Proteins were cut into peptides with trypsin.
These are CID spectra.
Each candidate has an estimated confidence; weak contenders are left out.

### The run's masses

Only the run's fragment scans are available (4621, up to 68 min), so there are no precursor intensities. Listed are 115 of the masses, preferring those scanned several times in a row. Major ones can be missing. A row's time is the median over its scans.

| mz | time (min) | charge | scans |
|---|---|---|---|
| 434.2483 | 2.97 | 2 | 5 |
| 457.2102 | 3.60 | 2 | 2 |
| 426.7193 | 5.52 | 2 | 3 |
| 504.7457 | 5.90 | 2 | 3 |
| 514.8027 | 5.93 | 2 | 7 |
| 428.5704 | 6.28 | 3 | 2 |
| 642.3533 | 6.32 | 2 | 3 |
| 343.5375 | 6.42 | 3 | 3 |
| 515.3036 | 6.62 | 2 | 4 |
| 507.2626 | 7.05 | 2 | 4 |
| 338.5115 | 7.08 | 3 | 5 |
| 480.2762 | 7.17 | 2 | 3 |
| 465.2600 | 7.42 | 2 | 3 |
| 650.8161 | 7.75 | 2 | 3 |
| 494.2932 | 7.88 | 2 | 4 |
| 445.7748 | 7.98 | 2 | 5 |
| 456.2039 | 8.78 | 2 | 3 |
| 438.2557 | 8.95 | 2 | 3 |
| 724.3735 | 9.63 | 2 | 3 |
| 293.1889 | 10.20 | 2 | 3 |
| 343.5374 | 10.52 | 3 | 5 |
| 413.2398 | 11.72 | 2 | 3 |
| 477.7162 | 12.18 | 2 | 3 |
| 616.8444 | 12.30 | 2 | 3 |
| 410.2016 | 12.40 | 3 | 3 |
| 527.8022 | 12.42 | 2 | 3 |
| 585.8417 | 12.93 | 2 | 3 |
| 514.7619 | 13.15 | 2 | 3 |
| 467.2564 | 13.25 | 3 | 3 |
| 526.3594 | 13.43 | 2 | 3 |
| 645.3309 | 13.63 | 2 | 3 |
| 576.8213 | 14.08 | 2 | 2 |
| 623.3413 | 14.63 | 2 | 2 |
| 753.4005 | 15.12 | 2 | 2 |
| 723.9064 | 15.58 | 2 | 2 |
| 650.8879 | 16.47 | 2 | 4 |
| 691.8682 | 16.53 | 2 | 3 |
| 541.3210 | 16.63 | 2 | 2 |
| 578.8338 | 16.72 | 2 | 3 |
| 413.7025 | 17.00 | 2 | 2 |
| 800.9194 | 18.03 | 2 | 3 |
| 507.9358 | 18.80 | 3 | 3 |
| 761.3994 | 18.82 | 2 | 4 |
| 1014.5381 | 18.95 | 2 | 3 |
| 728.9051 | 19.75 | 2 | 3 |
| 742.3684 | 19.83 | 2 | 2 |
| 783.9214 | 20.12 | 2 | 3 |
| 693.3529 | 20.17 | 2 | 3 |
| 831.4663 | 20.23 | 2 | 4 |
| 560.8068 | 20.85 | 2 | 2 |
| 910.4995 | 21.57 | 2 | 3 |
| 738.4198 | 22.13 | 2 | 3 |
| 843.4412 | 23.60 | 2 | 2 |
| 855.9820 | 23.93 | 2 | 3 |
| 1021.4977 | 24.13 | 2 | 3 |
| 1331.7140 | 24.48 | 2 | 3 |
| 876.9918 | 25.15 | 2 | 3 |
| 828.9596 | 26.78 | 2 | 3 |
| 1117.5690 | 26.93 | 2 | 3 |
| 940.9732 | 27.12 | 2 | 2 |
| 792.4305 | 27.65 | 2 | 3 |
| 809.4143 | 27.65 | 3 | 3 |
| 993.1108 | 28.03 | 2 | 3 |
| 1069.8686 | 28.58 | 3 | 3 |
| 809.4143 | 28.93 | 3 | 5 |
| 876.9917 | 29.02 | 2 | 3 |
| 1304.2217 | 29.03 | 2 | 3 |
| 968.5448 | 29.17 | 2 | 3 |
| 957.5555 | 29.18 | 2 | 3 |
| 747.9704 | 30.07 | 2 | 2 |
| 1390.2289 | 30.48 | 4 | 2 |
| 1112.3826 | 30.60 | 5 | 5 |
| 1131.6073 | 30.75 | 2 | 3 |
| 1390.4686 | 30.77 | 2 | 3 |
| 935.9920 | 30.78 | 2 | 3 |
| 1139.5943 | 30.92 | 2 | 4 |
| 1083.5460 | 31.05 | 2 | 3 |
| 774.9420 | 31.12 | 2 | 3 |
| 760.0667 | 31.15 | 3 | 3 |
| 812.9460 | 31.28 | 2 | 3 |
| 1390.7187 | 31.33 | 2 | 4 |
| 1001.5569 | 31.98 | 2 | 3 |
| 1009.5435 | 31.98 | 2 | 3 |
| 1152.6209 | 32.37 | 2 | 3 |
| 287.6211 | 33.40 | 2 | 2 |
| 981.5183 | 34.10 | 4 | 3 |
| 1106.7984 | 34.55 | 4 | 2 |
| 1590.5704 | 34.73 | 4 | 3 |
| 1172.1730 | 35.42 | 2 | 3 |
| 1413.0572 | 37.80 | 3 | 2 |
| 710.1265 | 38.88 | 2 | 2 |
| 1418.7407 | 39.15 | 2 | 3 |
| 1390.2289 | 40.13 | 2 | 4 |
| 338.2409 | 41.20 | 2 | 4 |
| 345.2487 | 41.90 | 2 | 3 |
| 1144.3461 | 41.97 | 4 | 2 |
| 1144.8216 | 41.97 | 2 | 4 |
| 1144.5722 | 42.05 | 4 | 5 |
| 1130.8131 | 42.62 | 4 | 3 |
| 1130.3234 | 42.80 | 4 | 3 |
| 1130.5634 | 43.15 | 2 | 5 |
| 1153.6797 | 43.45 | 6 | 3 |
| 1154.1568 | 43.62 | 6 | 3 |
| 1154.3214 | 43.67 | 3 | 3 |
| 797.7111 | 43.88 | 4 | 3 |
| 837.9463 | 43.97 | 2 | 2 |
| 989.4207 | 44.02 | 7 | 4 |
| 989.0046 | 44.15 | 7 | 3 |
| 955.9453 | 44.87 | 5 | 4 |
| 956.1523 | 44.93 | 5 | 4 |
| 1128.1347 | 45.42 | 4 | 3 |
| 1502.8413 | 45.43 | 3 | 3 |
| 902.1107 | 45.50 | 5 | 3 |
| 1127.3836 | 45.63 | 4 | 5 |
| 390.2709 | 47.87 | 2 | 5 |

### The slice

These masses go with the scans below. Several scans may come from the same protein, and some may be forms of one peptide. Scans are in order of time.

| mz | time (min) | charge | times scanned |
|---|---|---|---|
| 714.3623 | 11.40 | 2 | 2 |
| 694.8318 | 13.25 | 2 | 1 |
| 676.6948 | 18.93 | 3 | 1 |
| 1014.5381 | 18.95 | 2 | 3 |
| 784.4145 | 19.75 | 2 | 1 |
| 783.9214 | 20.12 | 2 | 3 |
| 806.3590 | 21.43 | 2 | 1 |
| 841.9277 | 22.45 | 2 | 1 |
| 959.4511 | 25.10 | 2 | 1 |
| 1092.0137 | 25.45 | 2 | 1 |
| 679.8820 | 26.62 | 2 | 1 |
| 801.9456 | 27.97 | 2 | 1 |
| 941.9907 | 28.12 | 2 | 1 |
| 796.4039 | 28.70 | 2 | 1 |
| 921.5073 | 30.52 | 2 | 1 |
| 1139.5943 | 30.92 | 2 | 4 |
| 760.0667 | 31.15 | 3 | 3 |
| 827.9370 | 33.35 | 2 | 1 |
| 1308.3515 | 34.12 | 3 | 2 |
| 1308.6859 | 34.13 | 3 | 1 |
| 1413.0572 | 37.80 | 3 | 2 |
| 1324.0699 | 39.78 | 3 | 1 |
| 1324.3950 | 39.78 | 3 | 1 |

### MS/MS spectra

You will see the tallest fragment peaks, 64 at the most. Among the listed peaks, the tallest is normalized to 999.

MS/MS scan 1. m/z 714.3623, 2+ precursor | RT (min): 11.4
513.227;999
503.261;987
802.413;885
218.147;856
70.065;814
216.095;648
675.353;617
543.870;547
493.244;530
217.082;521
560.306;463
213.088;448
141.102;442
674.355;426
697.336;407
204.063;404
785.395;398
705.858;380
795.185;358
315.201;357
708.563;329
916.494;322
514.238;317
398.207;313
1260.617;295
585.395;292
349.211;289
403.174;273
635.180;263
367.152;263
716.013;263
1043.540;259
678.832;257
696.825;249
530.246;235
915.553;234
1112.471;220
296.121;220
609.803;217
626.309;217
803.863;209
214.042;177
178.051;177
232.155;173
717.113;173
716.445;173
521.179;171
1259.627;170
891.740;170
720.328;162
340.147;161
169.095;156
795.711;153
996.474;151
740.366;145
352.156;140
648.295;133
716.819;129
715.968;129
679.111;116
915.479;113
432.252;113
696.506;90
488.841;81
Peak annotations: 432.252 [y4] | 560.306 [y5 +Q] | 674.355 [y6 +N] | 802.413 [y7 +Q] | 915.479 [y8 +L] | 1043.540 [y9 +Q] | 1259.627 [y11 +DT] | 678.832 [y12²⁺ +P] | 169.095 [b2 +AP] | 513.227 [b5 +DTQ] | 626.309 [b6 +L] | 996.474 [b9 +QNQ] | 785.395 [y7-NH3] | 367.152 [b4-H2O] | 141.102 [a2] | 705.858 [precursor-NH3²⁺] | 70.065 [P immonium]
Assignment: APDTQLQNQGSLR
Confidence in the match: firm

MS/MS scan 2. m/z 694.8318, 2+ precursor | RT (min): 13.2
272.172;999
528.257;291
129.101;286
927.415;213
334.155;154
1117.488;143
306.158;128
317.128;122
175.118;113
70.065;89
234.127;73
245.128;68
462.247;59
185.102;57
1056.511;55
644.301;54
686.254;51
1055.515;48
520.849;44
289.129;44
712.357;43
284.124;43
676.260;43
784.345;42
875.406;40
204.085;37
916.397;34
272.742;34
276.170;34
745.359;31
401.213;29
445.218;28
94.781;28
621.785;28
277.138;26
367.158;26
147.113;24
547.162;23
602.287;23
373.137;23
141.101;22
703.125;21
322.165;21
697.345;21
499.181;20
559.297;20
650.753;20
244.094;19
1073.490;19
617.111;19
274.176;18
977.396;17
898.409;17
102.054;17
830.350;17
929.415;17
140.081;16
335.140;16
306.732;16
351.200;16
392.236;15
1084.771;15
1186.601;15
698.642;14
Peak annotations: 175.118 [y1 +R] | 272.172 [y2 +P] | 644.301 [y5 +EQD] | 830.350 [y7 +AD] | 927.415 [y8 +P] | 1055.515 [y9 +K] | 528.257 [y9²⁺] | 334.155 [b2 +WF] | 462.247 [b3 +K] | 559.297 [b4 +P] | 745.359 [b6 +AD] | 1117.488 [b9 +EQD] | 445.218 [b3-NH3] | 306.158 [a2] | 244.094 [int QD] | 276.170 [int FK] | 284.124 [int PAD] | 373.137 [int DEQ] | 70.065 [P immonium] | 102.054 [E immonium] | 1056.511 [y9 13C]
Assignment: WFKPADEQDPR
Confidence in the match: firm

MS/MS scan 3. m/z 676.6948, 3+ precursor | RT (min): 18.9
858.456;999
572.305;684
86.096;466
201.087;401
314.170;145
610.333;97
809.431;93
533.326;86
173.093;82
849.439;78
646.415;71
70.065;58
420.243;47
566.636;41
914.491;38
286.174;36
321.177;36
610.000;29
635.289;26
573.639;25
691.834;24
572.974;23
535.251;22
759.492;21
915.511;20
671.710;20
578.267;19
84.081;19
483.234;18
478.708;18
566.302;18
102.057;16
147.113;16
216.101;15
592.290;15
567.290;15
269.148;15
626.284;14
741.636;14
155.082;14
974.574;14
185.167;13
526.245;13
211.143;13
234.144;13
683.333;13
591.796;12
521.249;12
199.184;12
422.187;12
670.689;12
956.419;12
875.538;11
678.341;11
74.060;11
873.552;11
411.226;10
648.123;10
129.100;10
Peak annotations: 147.113 [y1 +K] | 74.060 [y1²⁺] | 234.144 [y2 +S] | 321.177 [y3 +S] | 420.243 [y4 +V] | 533.326 [y5 +I] | 646.415 [y6 +I] | 759.492 [y7 +L] | 873.552 [y8 +N] | 974.574 [y9 +T] | 809.431 [y14²⁺] | 572.305 [y15³⁺ +P] | 914.491 [y16²⁺ +I] | 610.000 [y16³⁺] | 201.087 [b2 +AE] | 314.170 [b3 +I] | 411.226 [b4 +P] | 578.267 [b10²⁺] | 635.289 [b11²⁺ +N] | 691.834 [b12²⁺ +L] | 849.439 [y15-NH3²⁺] | 626.284 [b11-H2O²⁺] | 683.333 [b12-NH3²⁺] | 173.093 [a2] | 286.174 [a3] | 670.689 [precursor-H2O³⁺] | 211.143 [int IP] | 483.234 [int PPC(cam)K] | 70.065 [P immonium] | 84.081 [K-NH3 immonium] | 86.096 [L/I immonium]
Assignment: AEIPPC(cam)KEETNLIIVSSK
Confidence in the match: firm

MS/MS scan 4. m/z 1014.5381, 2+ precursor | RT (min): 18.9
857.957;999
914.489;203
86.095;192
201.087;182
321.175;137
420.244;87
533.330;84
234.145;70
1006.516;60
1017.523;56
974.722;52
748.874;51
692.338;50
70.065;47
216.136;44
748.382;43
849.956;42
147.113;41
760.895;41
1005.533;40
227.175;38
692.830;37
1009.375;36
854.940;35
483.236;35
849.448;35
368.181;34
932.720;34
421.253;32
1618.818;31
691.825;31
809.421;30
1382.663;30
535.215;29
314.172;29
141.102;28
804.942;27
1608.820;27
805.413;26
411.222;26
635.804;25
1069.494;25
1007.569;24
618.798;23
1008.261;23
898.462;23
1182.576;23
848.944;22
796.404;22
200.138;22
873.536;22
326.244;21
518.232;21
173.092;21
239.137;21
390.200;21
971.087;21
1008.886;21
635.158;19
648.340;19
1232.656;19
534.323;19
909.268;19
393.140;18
Same neutral mass as scan 3, in a different charge state and at about the same time. Recurring here: that scan's y1, y2, y3, y4, y5, y8, y14²⁺ and y16²⁺.
Peak annotations: 147.113 [y1 +K] | 234.145 [y2 +S] | 321.175 [y3 +S] | 420.244 [y4 +V] | 533.330 [y5 +I] | 873.536 [y8 +NLI] | 1232.656 [y11 +EET] | 760.895 [y13²⁺ +C(cam)K] | 809.421 [y14²⁺ +P] | 857.957 [y15²⁺ +P] | 914.489 [y16²⁺ +I] | 201.087 [b2 +AE] | 314.172 [b3 +I] | 411.222 [b4 +P] | 796.404 [b7 +PC(cam)K] | 1382.663 [b12] | 691.825 [b12²⁺] | 748.382 [b13²⁺ +I] | 1608.820 [b14 +I] | 216.136 [y2-H2O] | 848.944 [y15-H2O²⁺] | 849.448 [y15-NH3²⁺] | 173.092 [a2] | 1005.533 [precursor-H2O²⁺] | 227.175 [int LI] | 326.244 [int IIV] | 483.236 [int PPC(cam)K] | 70.065 [P immonium] | 86.095 [L/I immonium] | 849.956 [y15-NH3²⁺ 13C]
Assignment: AEIPPC(cam)KEETNLIIVSSK
Confidence in the match: firm

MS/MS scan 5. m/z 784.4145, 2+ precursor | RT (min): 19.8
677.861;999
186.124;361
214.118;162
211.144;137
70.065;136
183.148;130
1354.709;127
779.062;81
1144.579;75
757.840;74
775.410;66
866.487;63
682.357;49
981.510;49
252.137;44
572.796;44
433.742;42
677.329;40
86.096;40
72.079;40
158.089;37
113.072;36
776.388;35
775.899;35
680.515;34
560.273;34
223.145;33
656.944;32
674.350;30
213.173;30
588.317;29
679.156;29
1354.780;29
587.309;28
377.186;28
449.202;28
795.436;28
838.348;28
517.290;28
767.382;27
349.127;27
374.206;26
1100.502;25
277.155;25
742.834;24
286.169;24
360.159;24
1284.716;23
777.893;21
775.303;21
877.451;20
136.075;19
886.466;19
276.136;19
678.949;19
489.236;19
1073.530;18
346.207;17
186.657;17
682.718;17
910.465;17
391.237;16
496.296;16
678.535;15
Peak annotations: 496.296 [y4] | 682.357 [y6 +GE] | 795.436 [y7 +I] | 866.487 [y8 +A] | 433.742 [y8²⁺] | 981.510 [y9 +N(deam)] | 1144.579 [y10 +Y] | 572.796 [y10²⁺] | 1354.709 [y12 +PL] | 677.861 [y12²⁺] | 214.118 [b2 +NV] | 587.309 [b5 +PLY] | 886.466 [b8 +N(deam)AI] | 158.089 [y1-NH3] | 186.124 [a2] | 775.410 [precursor-H2O²⁺] | 775.899 [precursor-NH3²⁺] | 183.148 [int PL-CO] | 211.144 [int PL] | 277.155 [int LY] | 374.206 [int PLY] | 489.236 [int PLYN(deam)] | 560.273 [int PLYN(deam)A] | 70.065 [P immonium] | 72.079 [V immonium] | 86.096 [L/I immonium] | 136.075 [Y immonium]
Assignment: NVPLYN(deam)AIGEHALR
Confidence in the match: firm

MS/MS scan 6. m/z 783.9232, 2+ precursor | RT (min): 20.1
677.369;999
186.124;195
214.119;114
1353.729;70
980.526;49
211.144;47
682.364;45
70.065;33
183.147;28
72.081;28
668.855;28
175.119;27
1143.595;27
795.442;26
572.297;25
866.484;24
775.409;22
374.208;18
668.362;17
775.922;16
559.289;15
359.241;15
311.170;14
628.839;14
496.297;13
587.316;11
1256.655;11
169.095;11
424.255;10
Compared with scan 5, this peptide measures about 0.98 Da lighter. The peaks in common include that scan's b2, b5, y4, y6, y7 and y8. Shifted by that mass, divided by the ion's charge: that scan's y9 to 980.526, y10 to 1143.595, y10²⁺ to 572.297, y12 to 1353.729, y12²⁺ to 677.369.
Peak annotations: 175.119 [y1 +R] | 359.241 [y3 +AL] | 496.297 [y4 +H] | 682.364 [y6 +GE] | 795.442 [y7 +I] | 866.484 [y8 +A] | 980.526 [y9 +N] | 1143.595 [y10 +Y] | 572.297 [y10²⁺] | 1256.655 [y11 +L] | 628.839 [y11²⁺] | 1353.729 [y12 +P] | 677.369 [y12²⁺] | 214.119 [b2 +NV] | 311.170 [b3 +P] | 424.255 [b4 +L] | 587.316 [b5 +Y] | 668.362 [y12-H2O²⁺] | 668.855 [y12-NH3²⁺] | 186.124 [a2] | 775.409 [precursor-NH3²⁺] | 211.144 [int PL] | 374.208 [int PLY] | 559.289 [int PLYNA] | 70.065 [P immonium] | 72.081 [V immonium]
Assignment: NVPLYNAIGEHALR
Confidence in the match: firm

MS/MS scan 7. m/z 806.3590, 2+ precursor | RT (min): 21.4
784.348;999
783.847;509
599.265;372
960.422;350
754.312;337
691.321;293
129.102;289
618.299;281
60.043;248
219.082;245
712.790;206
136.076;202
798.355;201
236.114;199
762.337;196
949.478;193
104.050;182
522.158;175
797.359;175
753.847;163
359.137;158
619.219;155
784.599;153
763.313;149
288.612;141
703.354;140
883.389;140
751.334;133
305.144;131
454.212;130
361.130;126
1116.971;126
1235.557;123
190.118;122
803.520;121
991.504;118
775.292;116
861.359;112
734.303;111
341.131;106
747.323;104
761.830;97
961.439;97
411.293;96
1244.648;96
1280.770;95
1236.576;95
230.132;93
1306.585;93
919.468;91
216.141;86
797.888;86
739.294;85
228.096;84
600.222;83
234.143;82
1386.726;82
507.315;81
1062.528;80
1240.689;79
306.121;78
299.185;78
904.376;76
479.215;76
Peak annotations: 234.143 [y2 +SK] | 599.265 [y5 +SDY] | 861.359 [y7 +DF] | 960.422 [y8 +V] | 1235.557 [y10 +FQ] | 1306.585 [y11 +A] | 219.082 [b2 +MS] | 751.334 [b7] | 129.102 [y1-H2O] | 359.137 [b4-H2O] | 734.303 [b7-NH3] | 797.359 [precursor-H2O²⁺] | 60.043 [S immonium] | 104.050 [M immonium] | 136.076 [Y immonium]
Assignment: MSSAFQVDFSDYSK
Confidence in the match: good

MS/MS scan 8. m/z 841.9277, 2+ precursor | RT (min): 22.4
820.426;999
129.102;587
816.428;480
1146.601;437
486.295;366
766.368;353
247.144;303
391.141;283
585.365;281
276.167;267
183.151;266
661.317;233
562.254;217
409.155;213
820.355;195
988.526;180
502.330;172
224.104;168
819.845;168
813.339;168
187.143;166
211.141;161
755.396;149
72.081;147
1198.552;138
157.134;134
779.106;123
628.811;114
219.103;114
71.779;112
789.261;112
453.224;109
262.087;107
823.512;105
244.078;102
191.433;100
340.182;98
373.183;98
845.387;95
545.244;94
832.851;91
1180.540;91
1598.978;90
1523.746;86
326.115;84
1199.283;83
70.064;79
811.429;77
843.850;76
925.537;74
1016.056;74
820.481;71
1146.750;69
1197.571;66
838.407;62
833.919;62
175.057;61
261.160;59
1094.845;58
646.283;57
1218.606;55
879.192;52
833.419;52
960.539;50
Peak annotations: 486.295 [y4] | 585.365 [y5 +V] | 1146.601 [y10] | 175.057 [b1 +(carb)-M] | 262.087 [b2 +S] | 409.155 [b3 +F] | 1197.571 [b10] | 129.102 [y1-H2O] | 244.078 [b2-H2O] | 391.141 [b3-H2O] | 1180.540 [b10-NH3] | 833.419 [precursor-NH3²⁺] | 562.254 [int PVYSD] | 70.064 [P immonium] | 72.081 [V immonium] | 833.919 [precursor-NH3²⁺ 13C]
Assignment: (carb)-MSFKPVYSDVPIEK
Confidence in the match: speculative

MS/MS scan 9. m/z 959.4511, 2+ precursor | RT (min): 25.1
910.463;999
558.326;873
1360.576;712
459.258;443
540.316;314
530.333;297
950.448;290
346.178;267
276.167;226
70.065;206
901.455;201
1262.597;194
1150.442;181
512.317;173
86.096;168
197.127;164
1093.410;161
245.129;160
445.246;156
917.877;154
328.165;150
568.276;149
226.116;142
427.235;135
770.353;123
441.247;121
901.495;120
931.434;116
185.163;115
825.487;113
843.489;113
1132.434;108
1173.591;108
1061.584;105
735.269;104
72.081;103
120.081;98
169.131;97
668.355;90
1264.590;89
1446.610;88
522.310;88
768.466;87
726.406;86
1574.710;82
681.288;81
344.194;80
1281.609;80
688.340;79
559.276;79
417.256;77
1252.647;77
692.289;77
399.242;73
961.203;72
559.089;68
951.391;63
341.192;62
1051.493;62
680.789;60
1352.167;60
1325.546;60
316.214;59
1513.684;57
Peak annotations: 276.167 [y2 +TR] | 568.276 [y4 +YE] | 735.269 [y5 +S(ph)] | 1093.410 [y9] | 1150.442 [y10 +G] | 1360.576 [y12 +PL] | 680.789 [y12²⁺] | 1574.710 [y14 +TL] | 197.127 [b2 +VP] | 344.194 [b3 +F] | 445.246 [b4 +T] | 558.326 [b5 +L] | 768.466 [b7 +PL] | 825.487 [b8 +G] | 1513.684 [b14] | 1132.434 [y10-H2O] | 1262.597 [y12-H3PO4] | 688.340 [y13-H3PO4²⁺] | 427.235 [b4-H2O] | 540.316 [b5-H2O] | 1252.647 [b13-H3PO4] | 169.131 [a2] | 530.333 [a5] | 910.463 [precursor-H3PO4²⁺] | 950.448 [precursor-H2O²⁺] | 245.129 [int PF] | 328.165 [int PFT-H2O] | 346.178 [int PFT] | 459.258 [int PFTL] | 70.065 [P immonium] | 72.081 [V immonium] | 86.096 [L/I immonium] | 120.081 [F immonium] | 681.288 [y12²⁺ 13C]
Assignment: VPFTLPLGPSSSS(ph)YETR
Confidence in the match: fair
Alternative assignments: VPFTLPLGPSS(ph)SSYETR - speculative; VPFTLPLGPSSS(ph)SYETR - speculative
Too few site-determining ions to place the modification firmly.

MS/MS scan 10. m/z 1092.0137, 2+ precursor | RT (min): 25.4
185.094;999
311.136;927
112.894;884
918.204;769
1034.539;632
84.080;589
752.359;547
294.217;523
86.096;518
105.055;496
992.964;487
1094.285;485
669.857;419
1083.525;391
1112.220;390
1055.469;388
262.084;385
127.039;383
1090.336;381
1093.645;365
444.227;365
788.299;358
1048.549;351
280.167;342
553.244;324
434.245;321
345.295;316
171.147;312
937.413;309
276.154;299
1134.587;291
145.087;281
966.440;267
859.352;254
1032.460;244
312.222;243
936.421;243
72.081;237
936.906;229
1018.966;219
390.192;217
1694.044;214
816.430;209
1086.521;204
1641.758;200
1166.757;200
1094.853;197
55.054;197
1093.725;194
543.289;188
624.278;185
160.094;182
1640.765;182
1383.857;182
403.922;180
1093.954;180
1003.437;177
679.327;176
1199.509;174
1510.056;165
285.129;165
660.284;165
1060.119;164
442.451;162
Peak annotations: no assignments
Assignment: not identified

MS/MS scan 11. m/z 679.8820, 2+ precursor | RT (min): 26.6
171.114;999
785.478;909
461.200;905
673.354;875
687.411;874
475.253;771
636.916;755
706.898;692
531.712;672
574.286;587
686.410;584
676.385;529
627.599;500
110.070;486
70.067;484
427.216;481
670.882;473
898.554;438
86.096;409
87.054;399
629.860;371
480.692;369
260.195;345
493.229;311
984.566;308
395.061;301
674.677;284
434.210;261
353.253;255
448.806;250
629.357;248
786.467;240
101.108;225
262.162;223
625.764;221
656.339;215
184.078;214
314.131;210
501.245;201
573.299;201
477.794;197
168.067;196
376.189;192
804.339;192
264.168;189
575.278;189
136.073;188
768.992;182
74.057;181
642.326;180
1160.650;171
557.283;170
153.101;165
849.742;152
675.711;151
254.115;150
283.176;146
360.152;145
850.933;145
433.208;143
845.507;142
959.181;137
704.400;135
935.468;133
Peak annotations: 260.195 [y2 +LK] | 686.410 [y6] | 785.478 [y7 +V] | 898.554 [y8 +I] | 1160.650 [y10 +DF] | 629.357 [y11²⁺ +P] | 314.131 [b3 +TPD] | 461.200 [b4 +F] | 574.286 [b5 +I] | 673.354 [b6 +V] | 171.114 [a2] | 433.208 [a4] | 670.882 [precursor-H2O²⁺] | 360.152 [int PDF] | 427.216 [int PLTD] | 475.253 [int DFIV] | 70.067 [P immonium] | 86.096 [L/I immonium] | 101.108 [K immonium] | 629.860 [y11²⁺ 13C]
Assignment: TPDFIVPLTDLK
Confidence in the match: firm

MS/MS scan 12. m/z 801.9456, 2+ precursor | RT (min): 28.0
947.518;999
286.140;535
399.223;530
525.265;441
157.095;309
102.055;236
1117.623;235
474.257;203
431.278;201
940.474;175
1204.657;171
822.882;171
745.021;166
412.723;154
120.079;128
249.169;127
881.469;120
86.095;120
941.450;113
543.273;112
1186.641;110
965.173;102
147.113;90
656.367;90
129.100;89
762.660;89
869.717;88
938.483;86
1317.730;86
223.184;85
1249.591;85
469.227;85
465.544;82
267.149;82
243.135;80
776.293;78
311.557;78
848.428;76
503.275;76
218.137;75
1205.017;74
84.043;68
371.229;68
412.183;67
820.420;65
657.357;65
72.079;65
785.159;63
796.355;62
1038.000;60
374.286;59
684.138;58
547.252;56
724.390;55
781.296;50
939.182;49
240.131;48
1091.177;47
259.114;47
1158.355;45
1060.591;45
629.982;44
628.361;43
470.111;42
Peak annotations: 147.113 [y1 +K] | 947.518 [y8] | 474.257 [y8²⁺] | 1060.591 [y9 +L] | 1117.623 [y10 +G] | 1204.657 [y11 +S] | 1317.730 [y12 +I] | 157.095 [b1 +(carb)-L] | 286.140 [b2 +E] | 399.223 [b3 +I] | 543.273 [b5 +SG] | 656.367 [b6 +L] | 1186.641 [y11-H2O] | 525.265 [b5-H2O] | 129.100 [a1] | 371.229 [a3] | 628.361 [a6] | 243.135 [int EI] | 412.183 [int PENA] | 84.043 [E-H2O immonium] | 86.095 [L/I immonium] | 102.055 [E immonium]
Assignment: (carb)-LEISGLPENAYLLK
Confidence in the match: good

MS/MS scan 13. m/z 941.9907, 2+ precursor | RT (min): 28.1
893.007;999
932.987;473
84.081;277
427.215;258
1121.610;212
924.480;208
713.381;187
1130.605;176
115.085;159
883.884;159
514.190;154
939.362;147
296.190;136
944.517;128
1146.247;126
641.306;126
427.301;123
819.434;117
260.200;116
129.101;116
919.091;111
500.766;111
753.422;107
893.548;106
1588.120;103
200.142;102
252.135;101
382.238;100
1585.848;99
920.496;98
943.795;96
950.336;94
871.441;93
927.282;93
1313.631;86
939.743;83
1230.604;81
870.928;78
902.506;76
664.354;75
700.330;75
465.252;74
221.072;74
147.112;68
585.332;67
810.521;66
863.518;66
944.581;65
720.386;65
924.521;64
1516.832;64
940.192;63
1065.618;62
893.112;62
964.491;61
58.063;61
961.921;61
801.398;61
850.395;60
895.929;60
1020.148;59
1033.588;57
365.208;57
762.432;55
Peak annotations: 720.386 [y7] | 819.434 [y8 +V] | 920.496 [y9 +T] | 1033.588 [y10 +L] | 1516.832 [y14] | 200.142 [b2 +KA] | 850.395 [b7] | 1585.848 [y15-H3PO4] | 382.238 [b4-H3PO4] | 1065.618 [b10-H3PO4] | 893.007 [precursor-H3PO4²⁺] | 932.987 [precursor-H2O²⁺] | 84.081 [K-NH3 immonium]
Assignment: KAS(ph)LLQELTVGINGFGR
Confidence in the match: fair
Protein: Glyceraldehyde-3-phosphate dehydrogenase (GAPDHS, A0A3Q2LU41), if the peptide is right

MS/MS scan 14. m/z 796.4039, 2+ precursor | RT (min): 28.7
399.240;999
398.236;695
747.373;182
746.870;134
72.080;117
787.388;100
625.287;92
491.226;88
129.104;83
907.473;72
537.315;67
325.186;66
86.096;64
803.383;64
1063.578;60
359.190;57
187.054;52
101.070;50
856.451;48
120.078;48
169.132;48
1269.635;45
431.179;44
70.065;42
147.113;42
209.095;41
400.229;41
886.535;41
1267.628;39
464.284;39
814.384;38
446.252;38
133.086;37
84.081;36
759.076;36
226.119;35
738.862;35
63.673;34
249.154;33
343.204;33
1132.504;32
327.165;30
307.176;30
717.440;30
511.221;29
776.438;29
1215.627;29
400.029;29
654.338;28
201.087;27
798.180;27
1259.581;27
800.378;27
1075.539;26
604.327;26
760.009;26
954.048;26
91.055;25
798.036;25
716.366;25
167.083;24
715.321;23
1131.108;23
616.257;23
Peak annotations: 147.113 [y1 +K] | 464.284 [y4 +GFL] | 1063.578 [y9] | 1267.628 [y11 +TC] | 746.870 [y13²⁺ +PQ] | 325.186 [b3 +VPQ] | 715.321 [b6 +TCW] | 814.384 [b7 +V] | 129.104 [y1-H2O] | 307.176 [b3-H2O] | 169.132 [a2] | 787.388 [precursor-H2O²⁺] | 70.065 [P immonium] | 72.080 [V immonium] | 84.081 [K-NH3 immonium] | 86.096 [L/I immonium] | 101.070 [Q immonium] | 120.078 [F immonium] | 747.373 [y13²⁺ 13C]
Assignment: VPQTCWVAGWGFLK
Confidence in the match: fair
Protein: Acrosin (ACR, F6ZRT9), if the peptide is right

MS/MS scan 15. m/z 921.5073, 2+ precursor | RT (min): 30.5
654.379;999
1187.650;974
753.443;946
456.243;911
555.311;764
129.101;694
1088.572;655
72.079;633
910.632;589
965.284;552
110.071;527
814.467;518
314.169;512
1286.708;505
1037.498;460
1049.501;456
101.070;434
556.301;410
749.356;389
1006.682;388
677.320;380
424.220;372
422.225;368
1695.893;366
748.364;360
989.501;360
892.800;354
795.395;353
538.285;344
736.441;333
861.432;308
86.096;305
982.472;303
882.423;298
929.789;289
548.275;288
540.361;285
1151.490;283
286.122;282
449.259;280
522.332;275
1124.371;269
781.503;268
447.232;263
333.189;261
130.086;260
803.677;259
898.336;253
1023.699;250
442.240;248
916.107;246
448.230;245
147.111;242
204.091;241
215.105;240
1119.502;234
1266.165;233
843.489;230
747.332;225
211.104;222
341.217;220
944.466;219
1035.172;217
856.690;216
Peak annotations: 147.111 [y1 +K] | 333.189 [y2 +W] | 447.232 [y3 +N] | 548.275 [y4 +T] | 677.320 [y5 +E] | 748.364 [y6 +A] | 861.432 [y7 +L] | 989.501 [y8 +Q] | 1088.572 [y9 +V] | 1187.650 [y10 +V] | 1286.708 [y11 +V] | 215.105 [b2 +VD] | 314.169 [b3 +V] | 555.311 [b5 +QL] | 654.379 [b6 +V] | 753.443 [b7 +V] | 129.101 [y1-H2O] | 130.086 [y1-NH3] | 424.220 [b4-H2O] | 538.285 [b5-NH3] | 341.217 [int VQL] | 456.243 [int DVQL] | 72.079 [V immonium] | 86.096 [L/I immonium] | 101.070 [Q immonium]
Assignment: VDVQLVVVQLAETNWK picked at isotope +1
Confidence in the match: good

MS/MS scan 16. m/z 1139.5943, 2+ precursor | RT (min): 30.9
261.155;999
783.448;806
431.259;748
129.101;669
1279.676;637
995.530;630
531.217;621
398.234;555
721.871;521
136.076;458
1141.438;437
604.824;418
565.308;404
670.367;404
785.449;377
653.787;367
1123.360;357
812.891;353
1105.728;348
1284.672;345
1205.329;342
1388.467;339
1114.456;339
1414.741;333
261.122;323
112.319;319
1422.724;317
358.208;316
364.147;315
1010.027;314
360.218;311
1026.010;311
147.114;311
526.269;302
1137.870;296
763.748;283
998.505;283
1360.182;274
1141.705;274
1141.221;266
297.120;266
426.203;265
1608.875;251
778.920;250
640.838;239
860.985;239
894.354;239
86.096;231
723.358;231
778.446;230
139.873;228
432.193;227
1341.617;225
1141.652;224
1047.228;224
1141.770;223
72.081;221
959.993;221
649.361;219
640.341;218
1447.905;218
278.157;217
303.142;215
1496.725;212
Peak annotations: 147.114 [y1 +K] | 261.155 [y2 +N] | 360.218 [y3 +V] | 431.259 [y4 +A] | 723.358 [y6 +YE] | 670.367 [b5] | 783.448 [b6 +I] | 995.530 [b8 +PD] | 604.824 [b11²⁺ +AAA] | 1279.676 [b12 +A] | 640.341 [b12²⁺] | 721.871 [b13²⁺ +Y] | 959.993 [b17²⁺] | 129.101 [y1-H2O] | 364.147 [int YEA] | 72.081 [V immonium] | 86.096 [L/I immonium] | 136.076 [Y immonium] | 640.838 [b12²⁺ 13C]
Assignment: RDWLVIPDAAAAYIYEAVNK
Confidence in the match: firm

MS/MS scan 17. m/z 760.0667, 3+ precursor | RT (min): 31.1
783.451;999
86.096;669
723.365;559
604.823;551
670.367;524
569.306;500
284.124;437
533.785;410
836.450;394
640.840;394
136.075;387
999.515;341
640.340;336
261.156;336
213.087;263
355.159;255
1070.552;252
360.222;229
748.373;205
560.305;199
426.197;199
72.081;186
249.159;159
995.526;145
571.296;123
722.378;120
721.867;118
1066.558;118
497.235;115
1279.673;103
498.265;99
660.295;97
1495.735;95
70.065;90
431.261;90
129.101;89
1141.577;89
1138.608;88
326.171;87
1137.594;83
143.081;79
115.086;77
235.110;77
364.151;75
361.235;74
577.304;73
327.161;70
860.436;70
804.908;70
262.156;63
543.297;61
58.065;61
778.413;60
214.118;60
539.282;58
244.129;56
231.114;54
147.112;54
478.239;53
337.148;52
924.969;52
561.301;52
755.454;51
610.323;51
Same neutral mass as scan 16, at another charge and at about the same time. Recurring here: that scan's b12, b12²⁺, b13²⁺, y1, y2, y3, y4 and y6.
Peak annotations: 147.112 [y1 +K] | 261.156 [y2 +N] | 360.222 [y3 +V] | 431.261 [y4 +A] | 560.305 [y5 +E] | 723.365 [y6 +Y] | 836.450 [y7 +I] | 999.515 [y8 +Y] | 1070.552 [y9 +A] | 1141.577 [y10 +A] | 1495.735 [y14] | 748.373 [y14²⁺] | 804.908 [y15²⁺ +I] | 571.296 [b4] | 670.367 [b5 +V] | 783.451 [b6 +I] | 995.526 [b8 +PD] | 498.265 [b8²⁺] | 1066.558 [b9 +A] | 533.785 [b9²⁺] | 1137.594 [b10 +A] | 569.306 [b10²⁺] | 604.823 [b11²⁺ +A] | 1279.673 [b12 +A] | 640.340 [b12²⁺] | 721.867 [b13²⁺ +Y] | 778.413 [b14²⁺ +I] | 129.101 [y1-H2O] | 244.129 [y2-NH3] | 543.297 [a4] | 755.454 [a6] | 115.086 [int AA-CO] | 143.081 [int AA] | 213.087 [int PD] | 214.118 [int VN] | 284.124 [int PDA] | 326.171 [int IPD] | 355.159 [int PDAA] | 364.151 [int YEA] | 426.197 [int PDAAA] | 497.235 [int PDAAAA] | 70.065 [P immonium] | 72.081 [V immonium] | 86.096 [L/I immonium] | 136.075 [Y immonium] | 640.840 [b12²⁺ 13C] | 1138.608 [b10 13C]
Assignment: RDWLVIPDAAAAYIYEAVNK
Confidence in the match: firm

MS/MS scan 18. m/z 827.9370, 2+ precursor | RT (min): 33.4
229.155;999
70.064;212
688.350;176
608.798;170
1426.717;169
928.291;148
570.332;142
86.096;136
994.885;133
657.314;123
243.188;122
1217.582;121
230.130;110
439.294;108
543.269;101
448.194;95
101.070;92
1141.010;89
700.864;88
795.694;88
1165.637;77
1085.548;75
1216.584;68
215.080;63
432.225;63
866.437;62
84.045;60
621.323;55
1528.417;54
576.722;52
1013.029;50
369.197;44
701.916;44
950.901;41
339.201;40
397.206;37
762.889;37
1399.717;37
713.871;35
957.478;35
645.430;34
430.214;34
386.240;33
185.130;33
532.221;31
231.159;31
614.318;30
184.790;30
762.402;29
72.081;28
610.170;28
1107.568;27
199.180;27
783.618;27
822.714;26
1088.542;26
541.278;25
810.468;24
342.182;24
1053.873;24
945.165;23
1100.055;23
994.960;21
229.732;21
Peak annotations: 229.155 [y2 +PL] | 439.294 [y4 +PI] | 570.332 [y5 +M] | 448.194 [b3 +YHF] | 957.478 [b8] | 1085.548 [b9 +Q] | 543.269 [b9²⁺] | 1216.584 [b10 +M] | 608.798 [b10²⁺] | 657.314 [b11²⁺ +P] | 1426.717 [b12 +I] | 713.871 [b12²⁺] | 762.402 [b13²⁺ +P] | 397.206 [int PEGL] | 70.064 [P immonium] | 84.045 [E-H2O immonium] | 86.096 [L/I immonium] | 101.070 [Q immonium]
Assignment: YHFPEGLLQMPIPL
Confidence in the match: firm

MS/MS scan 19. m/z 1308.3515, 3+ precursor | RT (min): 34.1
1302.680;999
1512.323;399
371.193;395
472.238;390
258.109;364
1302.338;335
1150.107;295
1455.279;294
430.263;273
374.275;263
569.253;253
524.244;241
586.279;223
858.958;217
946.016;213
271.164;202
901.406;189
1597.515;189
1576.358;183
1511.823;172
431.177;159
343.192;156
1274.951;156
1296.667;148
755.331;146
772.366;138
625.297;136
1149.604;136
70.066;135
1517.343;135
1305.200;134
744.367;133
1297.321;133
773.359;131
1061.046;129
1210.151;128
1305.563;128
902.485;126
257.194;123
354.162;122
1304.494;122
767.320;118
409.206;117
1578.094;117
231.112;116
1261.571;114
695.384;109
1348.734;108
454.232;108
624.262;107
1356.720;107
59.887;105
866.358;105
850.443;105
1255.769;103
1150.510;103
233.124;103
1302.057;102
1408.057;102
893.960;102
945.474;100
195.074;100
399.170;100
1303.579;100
Peak annotations: 374.275 [y3 +VKK] | 695.384 [y12²⁺] | 1149.604 [y21²⁺] | 1305.200 [y24²⁺ +VLV] | 1455.279 [y27²⁺ +AQT] | 1511.823 [y28²⁺ +I] | 1576.358 [y29²⁺ +E] | 258.109 [b2 +QE] | 371.193 [b3 +L] | 472.238 [b4 +T] | 586.279 [b5 +N] | 772.366 [b6 +W] | 901.406 [b7 +E] | 1061.046 [b19²⁺] | 257.194 [y2-H2O] | 354.162 [b3-NH3] | 454.232 [b4-H2O] | 569.253 [b5-NH3] | 755.331 [b6-NH3] | 343.192 [a3] | 744.367 [a6] | 1302.338 [precursor-H2O³⁺] | 1302.680 [precursor-NH3³⁺] | 431.177 [int EEAT] | 70.066 [P immonium] | 1150.107 [y21²⁺ 13C] | 1512.323 [y28²⁺ 13C]
Assignment: QELTNWEIAQTVLVALHSSSPTQEVMEEATLIVKK
Confidence in the match: good

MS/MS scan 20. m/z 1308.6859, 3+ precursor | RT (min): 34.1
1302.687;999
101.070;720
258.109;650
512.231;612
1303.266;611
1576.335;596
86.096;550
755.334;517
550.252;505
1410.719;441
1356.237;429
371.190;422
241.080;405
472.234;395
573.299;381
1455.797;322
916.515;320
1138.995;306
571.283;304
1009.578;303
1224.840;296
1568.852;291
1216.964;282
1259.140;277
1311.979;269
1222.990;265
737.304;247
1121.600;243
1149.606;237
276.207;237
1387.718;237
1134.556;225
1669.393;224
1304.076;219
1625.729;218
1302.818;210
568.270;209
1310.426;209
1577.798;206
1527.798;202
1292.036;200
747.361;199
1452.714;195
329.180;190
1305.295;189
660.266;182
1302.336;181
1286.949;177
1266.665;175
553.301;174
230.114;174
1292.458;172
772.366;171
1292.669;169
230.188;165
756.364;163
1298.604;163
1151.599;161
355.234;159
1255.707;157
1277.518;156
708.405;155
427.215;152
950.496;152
Peak annotations: 1149.606 [y21²⁺] | 1576.335 [y29²⁺] | 1669.393 [y30²⁺ +W] | 258.109 [b2 +QE] | 371.190 [b3 +L] | 472.234 [b4 +T] | 772.366 [b6 +NW] | 241.080 [b2-NH3] | 568.270 [b5-H2O] | 755.334 [b6-NH3] | 1259.140 [b23-NH3²⁺] | 101.070 [a1] | 230.114 [a2] | 1302.336 [precursor-H2O³⁺] | 1302.687 [precursor-NH3³⁺] | 329.180 [int LTN] | 86.096 [L/I immonium]
Assignment: QELTNWEIAQTVLVALHSSSPTQEVMEEATLIVKK picked at isotope +1
Confidence in the match: tentative

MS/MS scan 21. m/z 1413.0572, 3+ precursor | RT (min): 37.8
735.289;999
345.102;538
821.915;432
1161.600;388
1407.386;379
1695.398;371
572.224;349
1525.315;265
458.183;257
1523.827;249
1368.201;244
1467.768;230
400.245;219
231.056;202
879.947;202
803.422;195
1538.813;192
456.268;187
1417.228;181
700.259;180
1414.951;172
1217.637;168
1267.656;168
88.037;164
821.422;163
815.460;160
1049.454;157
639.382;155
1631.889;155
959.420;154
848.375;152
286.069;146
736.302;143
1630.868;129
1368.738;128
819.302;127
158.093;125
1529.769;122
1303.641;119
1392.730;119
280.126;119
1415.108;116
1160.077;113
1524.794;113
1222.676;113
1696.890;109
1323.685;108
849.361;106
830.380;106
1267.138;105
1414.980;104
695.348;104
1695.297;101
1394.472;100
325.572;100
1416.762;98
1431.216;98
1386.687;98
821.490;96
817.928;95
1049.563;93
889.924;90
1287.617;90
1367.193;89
Peak annotations: 1161.600 [y11] | 821.422 [y15²⁺] | 1160.077 [y21²⁺] | 1267.138 [y23²⁺ +TL] | 1323.685 [y24²⁺ +L] | 1367.193 [y25²⁺ +S] | 1416.762 [y26²⁺ +V] | 1523.827 [y28²⁺ +LT] | 1630.868 [y30²⁺ +TL] | 345.102 [b3 +NDD] | 458.183 [b4 +L] | 572.224 [b5 +N] | 735.289 [b6 +Y] | 848.375 [b7 +I] | 1303.641 [b11] | 1431.216 [b25²⁺] | 158.093 [y1-NH3] | 830.380 [b7-H2O] | 959.420 [b8-NH3] | 1386.687 [b12-H2O] | 1529.769 [b27-NH3²⁺] | 88.037 [D immonium]
Assignment: NDDLNYIQTLLTVSLTLHLLQADEHTLPIAADLMTSSR picked at isotope +1
Confidence in the match: fair
Alternative assignments: NDDLNYIQ(deam)TLLTVSLTLHLLQADEHTLPIAADLMTSSR - speculative
Deamidation and a 13C precursor both add about 1 Da.

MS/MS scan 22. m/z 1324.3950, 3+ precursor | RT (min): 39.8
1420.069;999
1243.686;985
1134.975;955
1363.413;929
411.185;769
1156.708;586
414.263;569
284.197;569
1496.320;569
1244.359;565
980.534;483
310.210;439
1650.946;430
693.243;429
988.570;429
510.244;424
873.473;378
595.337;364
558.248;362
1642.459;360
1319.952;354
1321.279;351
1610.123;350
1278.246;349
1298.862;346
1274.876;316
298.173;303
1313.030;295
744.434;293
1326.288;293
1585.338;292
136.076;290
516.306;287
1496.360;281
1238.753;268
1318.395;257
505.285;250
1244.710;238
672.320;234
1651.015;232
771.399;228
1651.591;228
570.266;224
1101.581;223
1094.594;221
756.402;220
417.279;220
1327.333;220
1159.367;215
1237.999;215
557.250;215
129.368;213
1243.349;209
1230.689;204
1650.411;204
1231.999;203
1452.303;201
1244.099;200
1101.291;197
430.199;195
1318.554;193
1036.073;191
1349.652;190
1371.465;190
Peak annotations: 505.285 [y4] | 1230.689 [y10] | 1496.320 [y26²⁺] | 1650.946 [y29²⁺ +PLV] | 1243.686 [y33³⁺] | 570.266 [b5] | 980.534 [b9] | 1318.395 [precursor-H2O³⁺] | 136.076 [Y immonium]
Assignment: ELPTETPLVSAYLKILGQEVAFIN(deam)INKELLQQVMK
Confidence in the match: speculative
Alternative assignments: ELPTETPLVSAYLKILGQ(deam)EVAFININKELLQQVMK - speculative
Too few site-determining ions to place the modification firmly.

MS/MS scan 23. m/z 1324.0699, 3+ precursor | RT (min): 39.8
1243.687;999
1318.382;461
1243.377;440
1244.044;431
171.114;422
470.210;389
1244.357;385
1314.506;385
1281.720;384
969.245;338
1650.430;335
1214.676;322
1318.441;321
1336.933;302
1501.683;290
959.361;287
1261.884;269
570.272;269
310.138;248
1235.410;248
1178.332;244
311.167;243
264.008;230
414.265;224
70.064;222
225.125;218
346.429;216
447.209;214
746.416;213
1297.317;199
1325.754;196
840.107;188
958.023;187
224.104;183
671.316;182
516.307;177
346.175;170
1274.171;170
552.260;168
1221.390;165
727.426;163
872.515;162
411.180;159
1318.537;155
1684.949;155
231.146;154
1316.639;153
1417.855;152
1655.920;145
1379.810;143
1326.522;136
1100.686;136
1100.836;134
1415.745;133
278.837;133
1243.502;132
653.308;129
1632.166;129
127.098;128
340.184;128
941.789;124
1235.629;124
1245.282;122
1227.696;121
Peak annotations: 746.416 [y6] | 1214.676 [y21²⁺] | 1650.430 [y29²⁺] | 340.184 [b3 +ELP] | 570.272 [b5 +TE] | 671.316 [b6 +T] | 1655.920 [b15] | 1325.754 [y11-H2O] | 225.125 [b2-H2O] | 552.260 [b5-H2O] | 653.308 [b6-H2O] | 1318.382 [precursor-NH3³⁺] | 70.064 [P immonium]
Assignment: ELPTETPLVSAYLKILGQEVAFININKELLQQVMK
Confidence in the match: tentative

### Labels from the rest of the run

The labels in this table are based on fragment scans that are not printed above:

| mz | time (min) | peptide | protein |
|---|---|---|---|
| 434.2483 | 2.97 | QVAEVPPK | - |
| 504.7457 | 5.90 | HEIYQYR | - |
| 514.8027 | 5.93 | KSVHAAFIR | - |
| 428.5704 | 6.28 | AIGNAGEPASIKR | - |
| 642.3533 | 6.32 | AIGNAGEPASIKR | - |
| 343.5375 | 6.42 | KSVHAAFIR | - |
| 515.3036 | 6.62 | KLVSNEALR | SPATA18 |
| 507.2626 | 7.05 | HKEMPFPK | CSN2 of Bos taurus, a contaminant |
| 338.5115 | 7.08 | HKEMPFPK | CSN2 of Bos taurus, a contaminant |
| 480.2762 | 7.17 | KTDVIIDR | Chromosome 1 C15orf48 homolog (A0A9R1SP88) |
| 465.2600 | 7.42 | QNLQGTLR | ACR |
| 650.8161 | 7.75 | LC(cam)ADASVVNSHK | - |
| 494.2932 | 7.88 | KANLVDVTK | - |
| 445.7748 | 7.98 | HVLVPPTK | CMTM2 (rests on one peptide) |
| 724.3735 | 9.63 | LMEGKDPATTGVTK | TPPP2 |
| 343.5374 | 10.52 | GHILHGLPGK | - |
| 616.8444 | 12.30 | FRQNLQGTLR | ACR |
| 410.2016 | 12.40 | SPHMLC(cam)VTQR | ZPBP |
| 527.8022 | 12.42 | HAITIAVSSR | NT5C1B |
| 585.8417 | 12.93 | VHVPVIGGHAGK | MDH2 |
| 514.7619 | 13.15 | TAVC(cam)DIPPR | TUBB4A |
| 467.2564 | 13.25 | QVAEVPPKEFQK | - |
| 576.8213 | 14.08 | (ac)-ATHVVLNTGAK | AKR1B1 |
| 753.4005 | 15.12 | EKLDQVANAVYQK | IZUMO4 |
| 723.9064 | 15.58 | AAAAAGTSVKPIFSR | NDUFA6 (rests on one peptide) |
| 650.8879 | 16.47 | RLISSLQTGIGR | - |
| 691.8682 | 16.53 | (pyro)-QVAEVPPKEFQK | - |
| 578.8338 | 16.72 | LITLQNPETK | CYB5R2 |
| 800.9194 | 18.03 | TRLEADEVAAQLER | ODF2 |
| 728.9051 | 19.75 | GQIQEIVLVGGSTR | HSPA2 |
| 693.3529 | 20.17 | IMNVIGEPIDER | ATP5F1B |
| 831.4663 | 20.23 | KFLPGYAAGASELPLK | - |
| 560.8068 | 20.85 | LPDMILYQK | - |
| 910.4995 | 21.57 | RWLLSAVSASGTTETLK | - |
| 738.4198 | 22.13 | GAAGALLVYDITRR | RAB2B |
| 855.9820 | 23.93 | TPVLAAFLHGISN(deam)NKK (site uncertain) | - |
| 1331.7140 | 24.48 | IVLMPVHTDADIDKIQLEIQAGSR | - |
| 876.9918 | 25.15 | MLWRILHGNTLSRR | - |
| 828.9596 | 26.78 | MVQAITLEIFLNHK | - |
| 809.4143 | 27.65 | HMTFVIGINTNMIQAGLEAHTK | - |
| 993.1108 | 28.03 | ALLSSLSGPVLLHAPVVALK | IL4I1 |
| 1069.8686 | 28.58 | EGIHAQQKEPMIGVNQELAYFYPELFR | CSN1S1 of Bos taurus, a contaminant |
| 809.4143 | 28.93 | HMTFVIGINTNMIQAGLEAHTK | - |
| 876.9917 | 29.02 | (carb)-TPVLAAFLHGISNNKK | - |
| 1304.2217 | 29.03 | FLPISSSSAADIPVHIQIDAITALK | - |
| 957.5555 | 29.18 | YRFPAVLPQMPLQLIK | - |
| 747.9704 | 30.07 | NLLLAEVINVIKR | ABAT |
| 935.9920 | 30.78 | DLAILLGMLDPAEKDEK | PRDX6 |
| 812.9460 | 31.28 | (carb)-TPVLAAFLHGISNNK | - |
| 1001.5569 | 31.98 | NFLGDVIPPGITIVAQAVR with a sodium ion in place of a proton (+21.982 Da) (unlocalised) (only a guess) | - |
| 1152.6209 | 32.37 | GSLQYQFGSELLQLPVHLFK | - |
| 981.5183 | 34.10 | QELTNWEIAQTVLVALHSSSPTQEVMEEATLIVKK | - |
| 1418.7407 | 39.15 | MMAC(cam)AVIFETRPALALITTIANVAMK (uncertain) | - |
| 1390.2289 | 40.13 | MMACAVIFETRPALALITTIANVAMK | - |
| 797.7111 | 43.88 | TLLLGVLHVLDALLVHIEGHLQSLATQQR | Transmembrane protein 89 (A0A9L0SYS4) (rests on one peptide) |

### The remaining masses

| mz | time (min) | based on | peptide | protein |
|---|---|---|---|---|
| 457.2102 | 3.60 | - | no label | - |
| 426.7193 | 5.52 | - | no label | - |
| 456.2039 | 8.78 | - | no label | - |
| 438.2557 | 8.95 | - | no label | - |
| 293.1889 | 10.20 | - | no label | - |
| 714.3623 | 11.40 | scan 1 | APDTQLQNQGSLR | - |
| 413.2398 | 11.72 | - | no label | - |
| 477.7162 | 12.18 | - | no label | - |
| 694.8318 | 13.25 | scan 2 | WFKPADEQDPR | - |
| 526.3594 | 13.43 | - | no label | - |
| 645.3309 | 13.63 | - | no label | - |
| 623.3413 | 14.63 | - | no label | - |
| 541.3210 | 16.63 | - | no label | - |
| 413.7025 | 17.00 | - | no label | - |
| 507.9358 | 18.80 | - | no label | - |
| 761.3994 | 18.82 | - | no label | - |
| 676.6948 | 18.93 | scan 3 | AEIPPC(cam)KEETNLIIVSSK | - |
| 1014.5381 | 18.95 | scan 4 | AEIPPC(cam)KEETNLIIVSSK | - |
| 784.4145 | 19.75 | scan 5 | NVPLYN(deam)AIGEHALR | - |
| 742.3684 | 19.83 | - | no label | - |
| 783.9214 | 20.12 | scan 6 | NVPLYNAIGEHALR | - |
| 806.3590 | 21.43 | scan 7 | MSSAFQVDFSDYSK | - |
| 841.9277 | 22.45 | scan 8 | (carb)-MSFKPVYSDVPIEK (only a guess) | - |
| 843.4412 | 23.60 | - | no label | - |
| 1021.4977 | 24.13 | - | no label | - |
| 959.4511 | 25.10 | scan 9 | VPFTLPLGPSSSS(ph)YETR (site uncertain) | - |
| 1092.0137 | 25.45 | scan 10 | no label | - |
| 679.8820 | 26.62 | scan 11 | TPDFIVPLTDLK | - |
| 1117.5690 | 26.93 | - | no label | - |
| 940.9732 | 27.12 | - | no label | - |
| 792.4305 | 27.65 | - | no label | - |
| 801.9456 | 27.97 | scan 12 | (carb)-LEISGLPENAYLLK | - |
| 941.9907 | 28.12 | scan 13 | KAS(ph)LLQELTVGINGFGR (uncertain) | GAPDHS, if the peptide is right |
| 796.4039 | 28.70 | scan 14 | VPQTCWVAGWGFLK (uncertain) | ACR, if the peptide is right |
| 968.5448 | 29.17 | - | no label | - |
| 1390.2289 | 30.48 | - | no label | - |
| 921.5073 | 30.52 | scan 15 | VDVQLVVVQLAETNWK picked at isotope +1 | - |
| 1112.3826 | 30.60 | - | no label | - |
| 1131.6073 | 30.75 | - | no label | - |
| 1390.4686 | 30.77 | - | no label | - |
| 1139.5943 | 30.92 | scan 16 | RDWLVIPDAAAAYIYEAVNK | - |
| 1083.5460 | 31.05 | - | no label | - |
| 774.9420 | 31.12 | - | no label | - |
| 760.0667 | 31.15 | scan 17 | RDWLVIPDAAAAYIYEAVNK | - |
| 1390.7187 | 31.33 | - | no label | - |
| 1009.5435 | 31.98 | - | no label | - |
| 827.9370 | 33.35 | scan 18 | YHFPEGLLQMPIPL | - |
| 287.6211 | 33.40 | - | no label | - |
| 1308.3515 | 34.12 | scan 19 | QELTNWEIAQTVLVALHSSSPTQEVMEEATLIVKK | - |
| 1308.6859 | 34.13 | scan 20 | QELTNWEIAQTVLVALHSSSPTQEVMEEATLIVKK picked at isotope +1 (only a guess) | - |
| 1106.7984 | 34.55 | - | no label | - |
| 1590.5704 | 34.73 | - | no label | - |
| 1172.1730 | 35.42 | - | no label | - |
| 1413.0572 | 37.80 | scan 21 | NDDLNYIQTLLTVSLTLHLLQADEHTLPIAADLMTSSR picked at isotope +1 (uncertain) | - |
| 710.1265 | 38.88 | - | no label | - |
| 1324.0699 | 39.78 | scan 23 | ELPTETPLVSAYLKILGQEVAFININKELLQQVMK (uncertain) | - |
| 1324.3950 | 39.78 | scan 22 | ELPTETPLVSAYLKILGQEVAFIN(deam)INKELLQQVMK (only a guess) | - |
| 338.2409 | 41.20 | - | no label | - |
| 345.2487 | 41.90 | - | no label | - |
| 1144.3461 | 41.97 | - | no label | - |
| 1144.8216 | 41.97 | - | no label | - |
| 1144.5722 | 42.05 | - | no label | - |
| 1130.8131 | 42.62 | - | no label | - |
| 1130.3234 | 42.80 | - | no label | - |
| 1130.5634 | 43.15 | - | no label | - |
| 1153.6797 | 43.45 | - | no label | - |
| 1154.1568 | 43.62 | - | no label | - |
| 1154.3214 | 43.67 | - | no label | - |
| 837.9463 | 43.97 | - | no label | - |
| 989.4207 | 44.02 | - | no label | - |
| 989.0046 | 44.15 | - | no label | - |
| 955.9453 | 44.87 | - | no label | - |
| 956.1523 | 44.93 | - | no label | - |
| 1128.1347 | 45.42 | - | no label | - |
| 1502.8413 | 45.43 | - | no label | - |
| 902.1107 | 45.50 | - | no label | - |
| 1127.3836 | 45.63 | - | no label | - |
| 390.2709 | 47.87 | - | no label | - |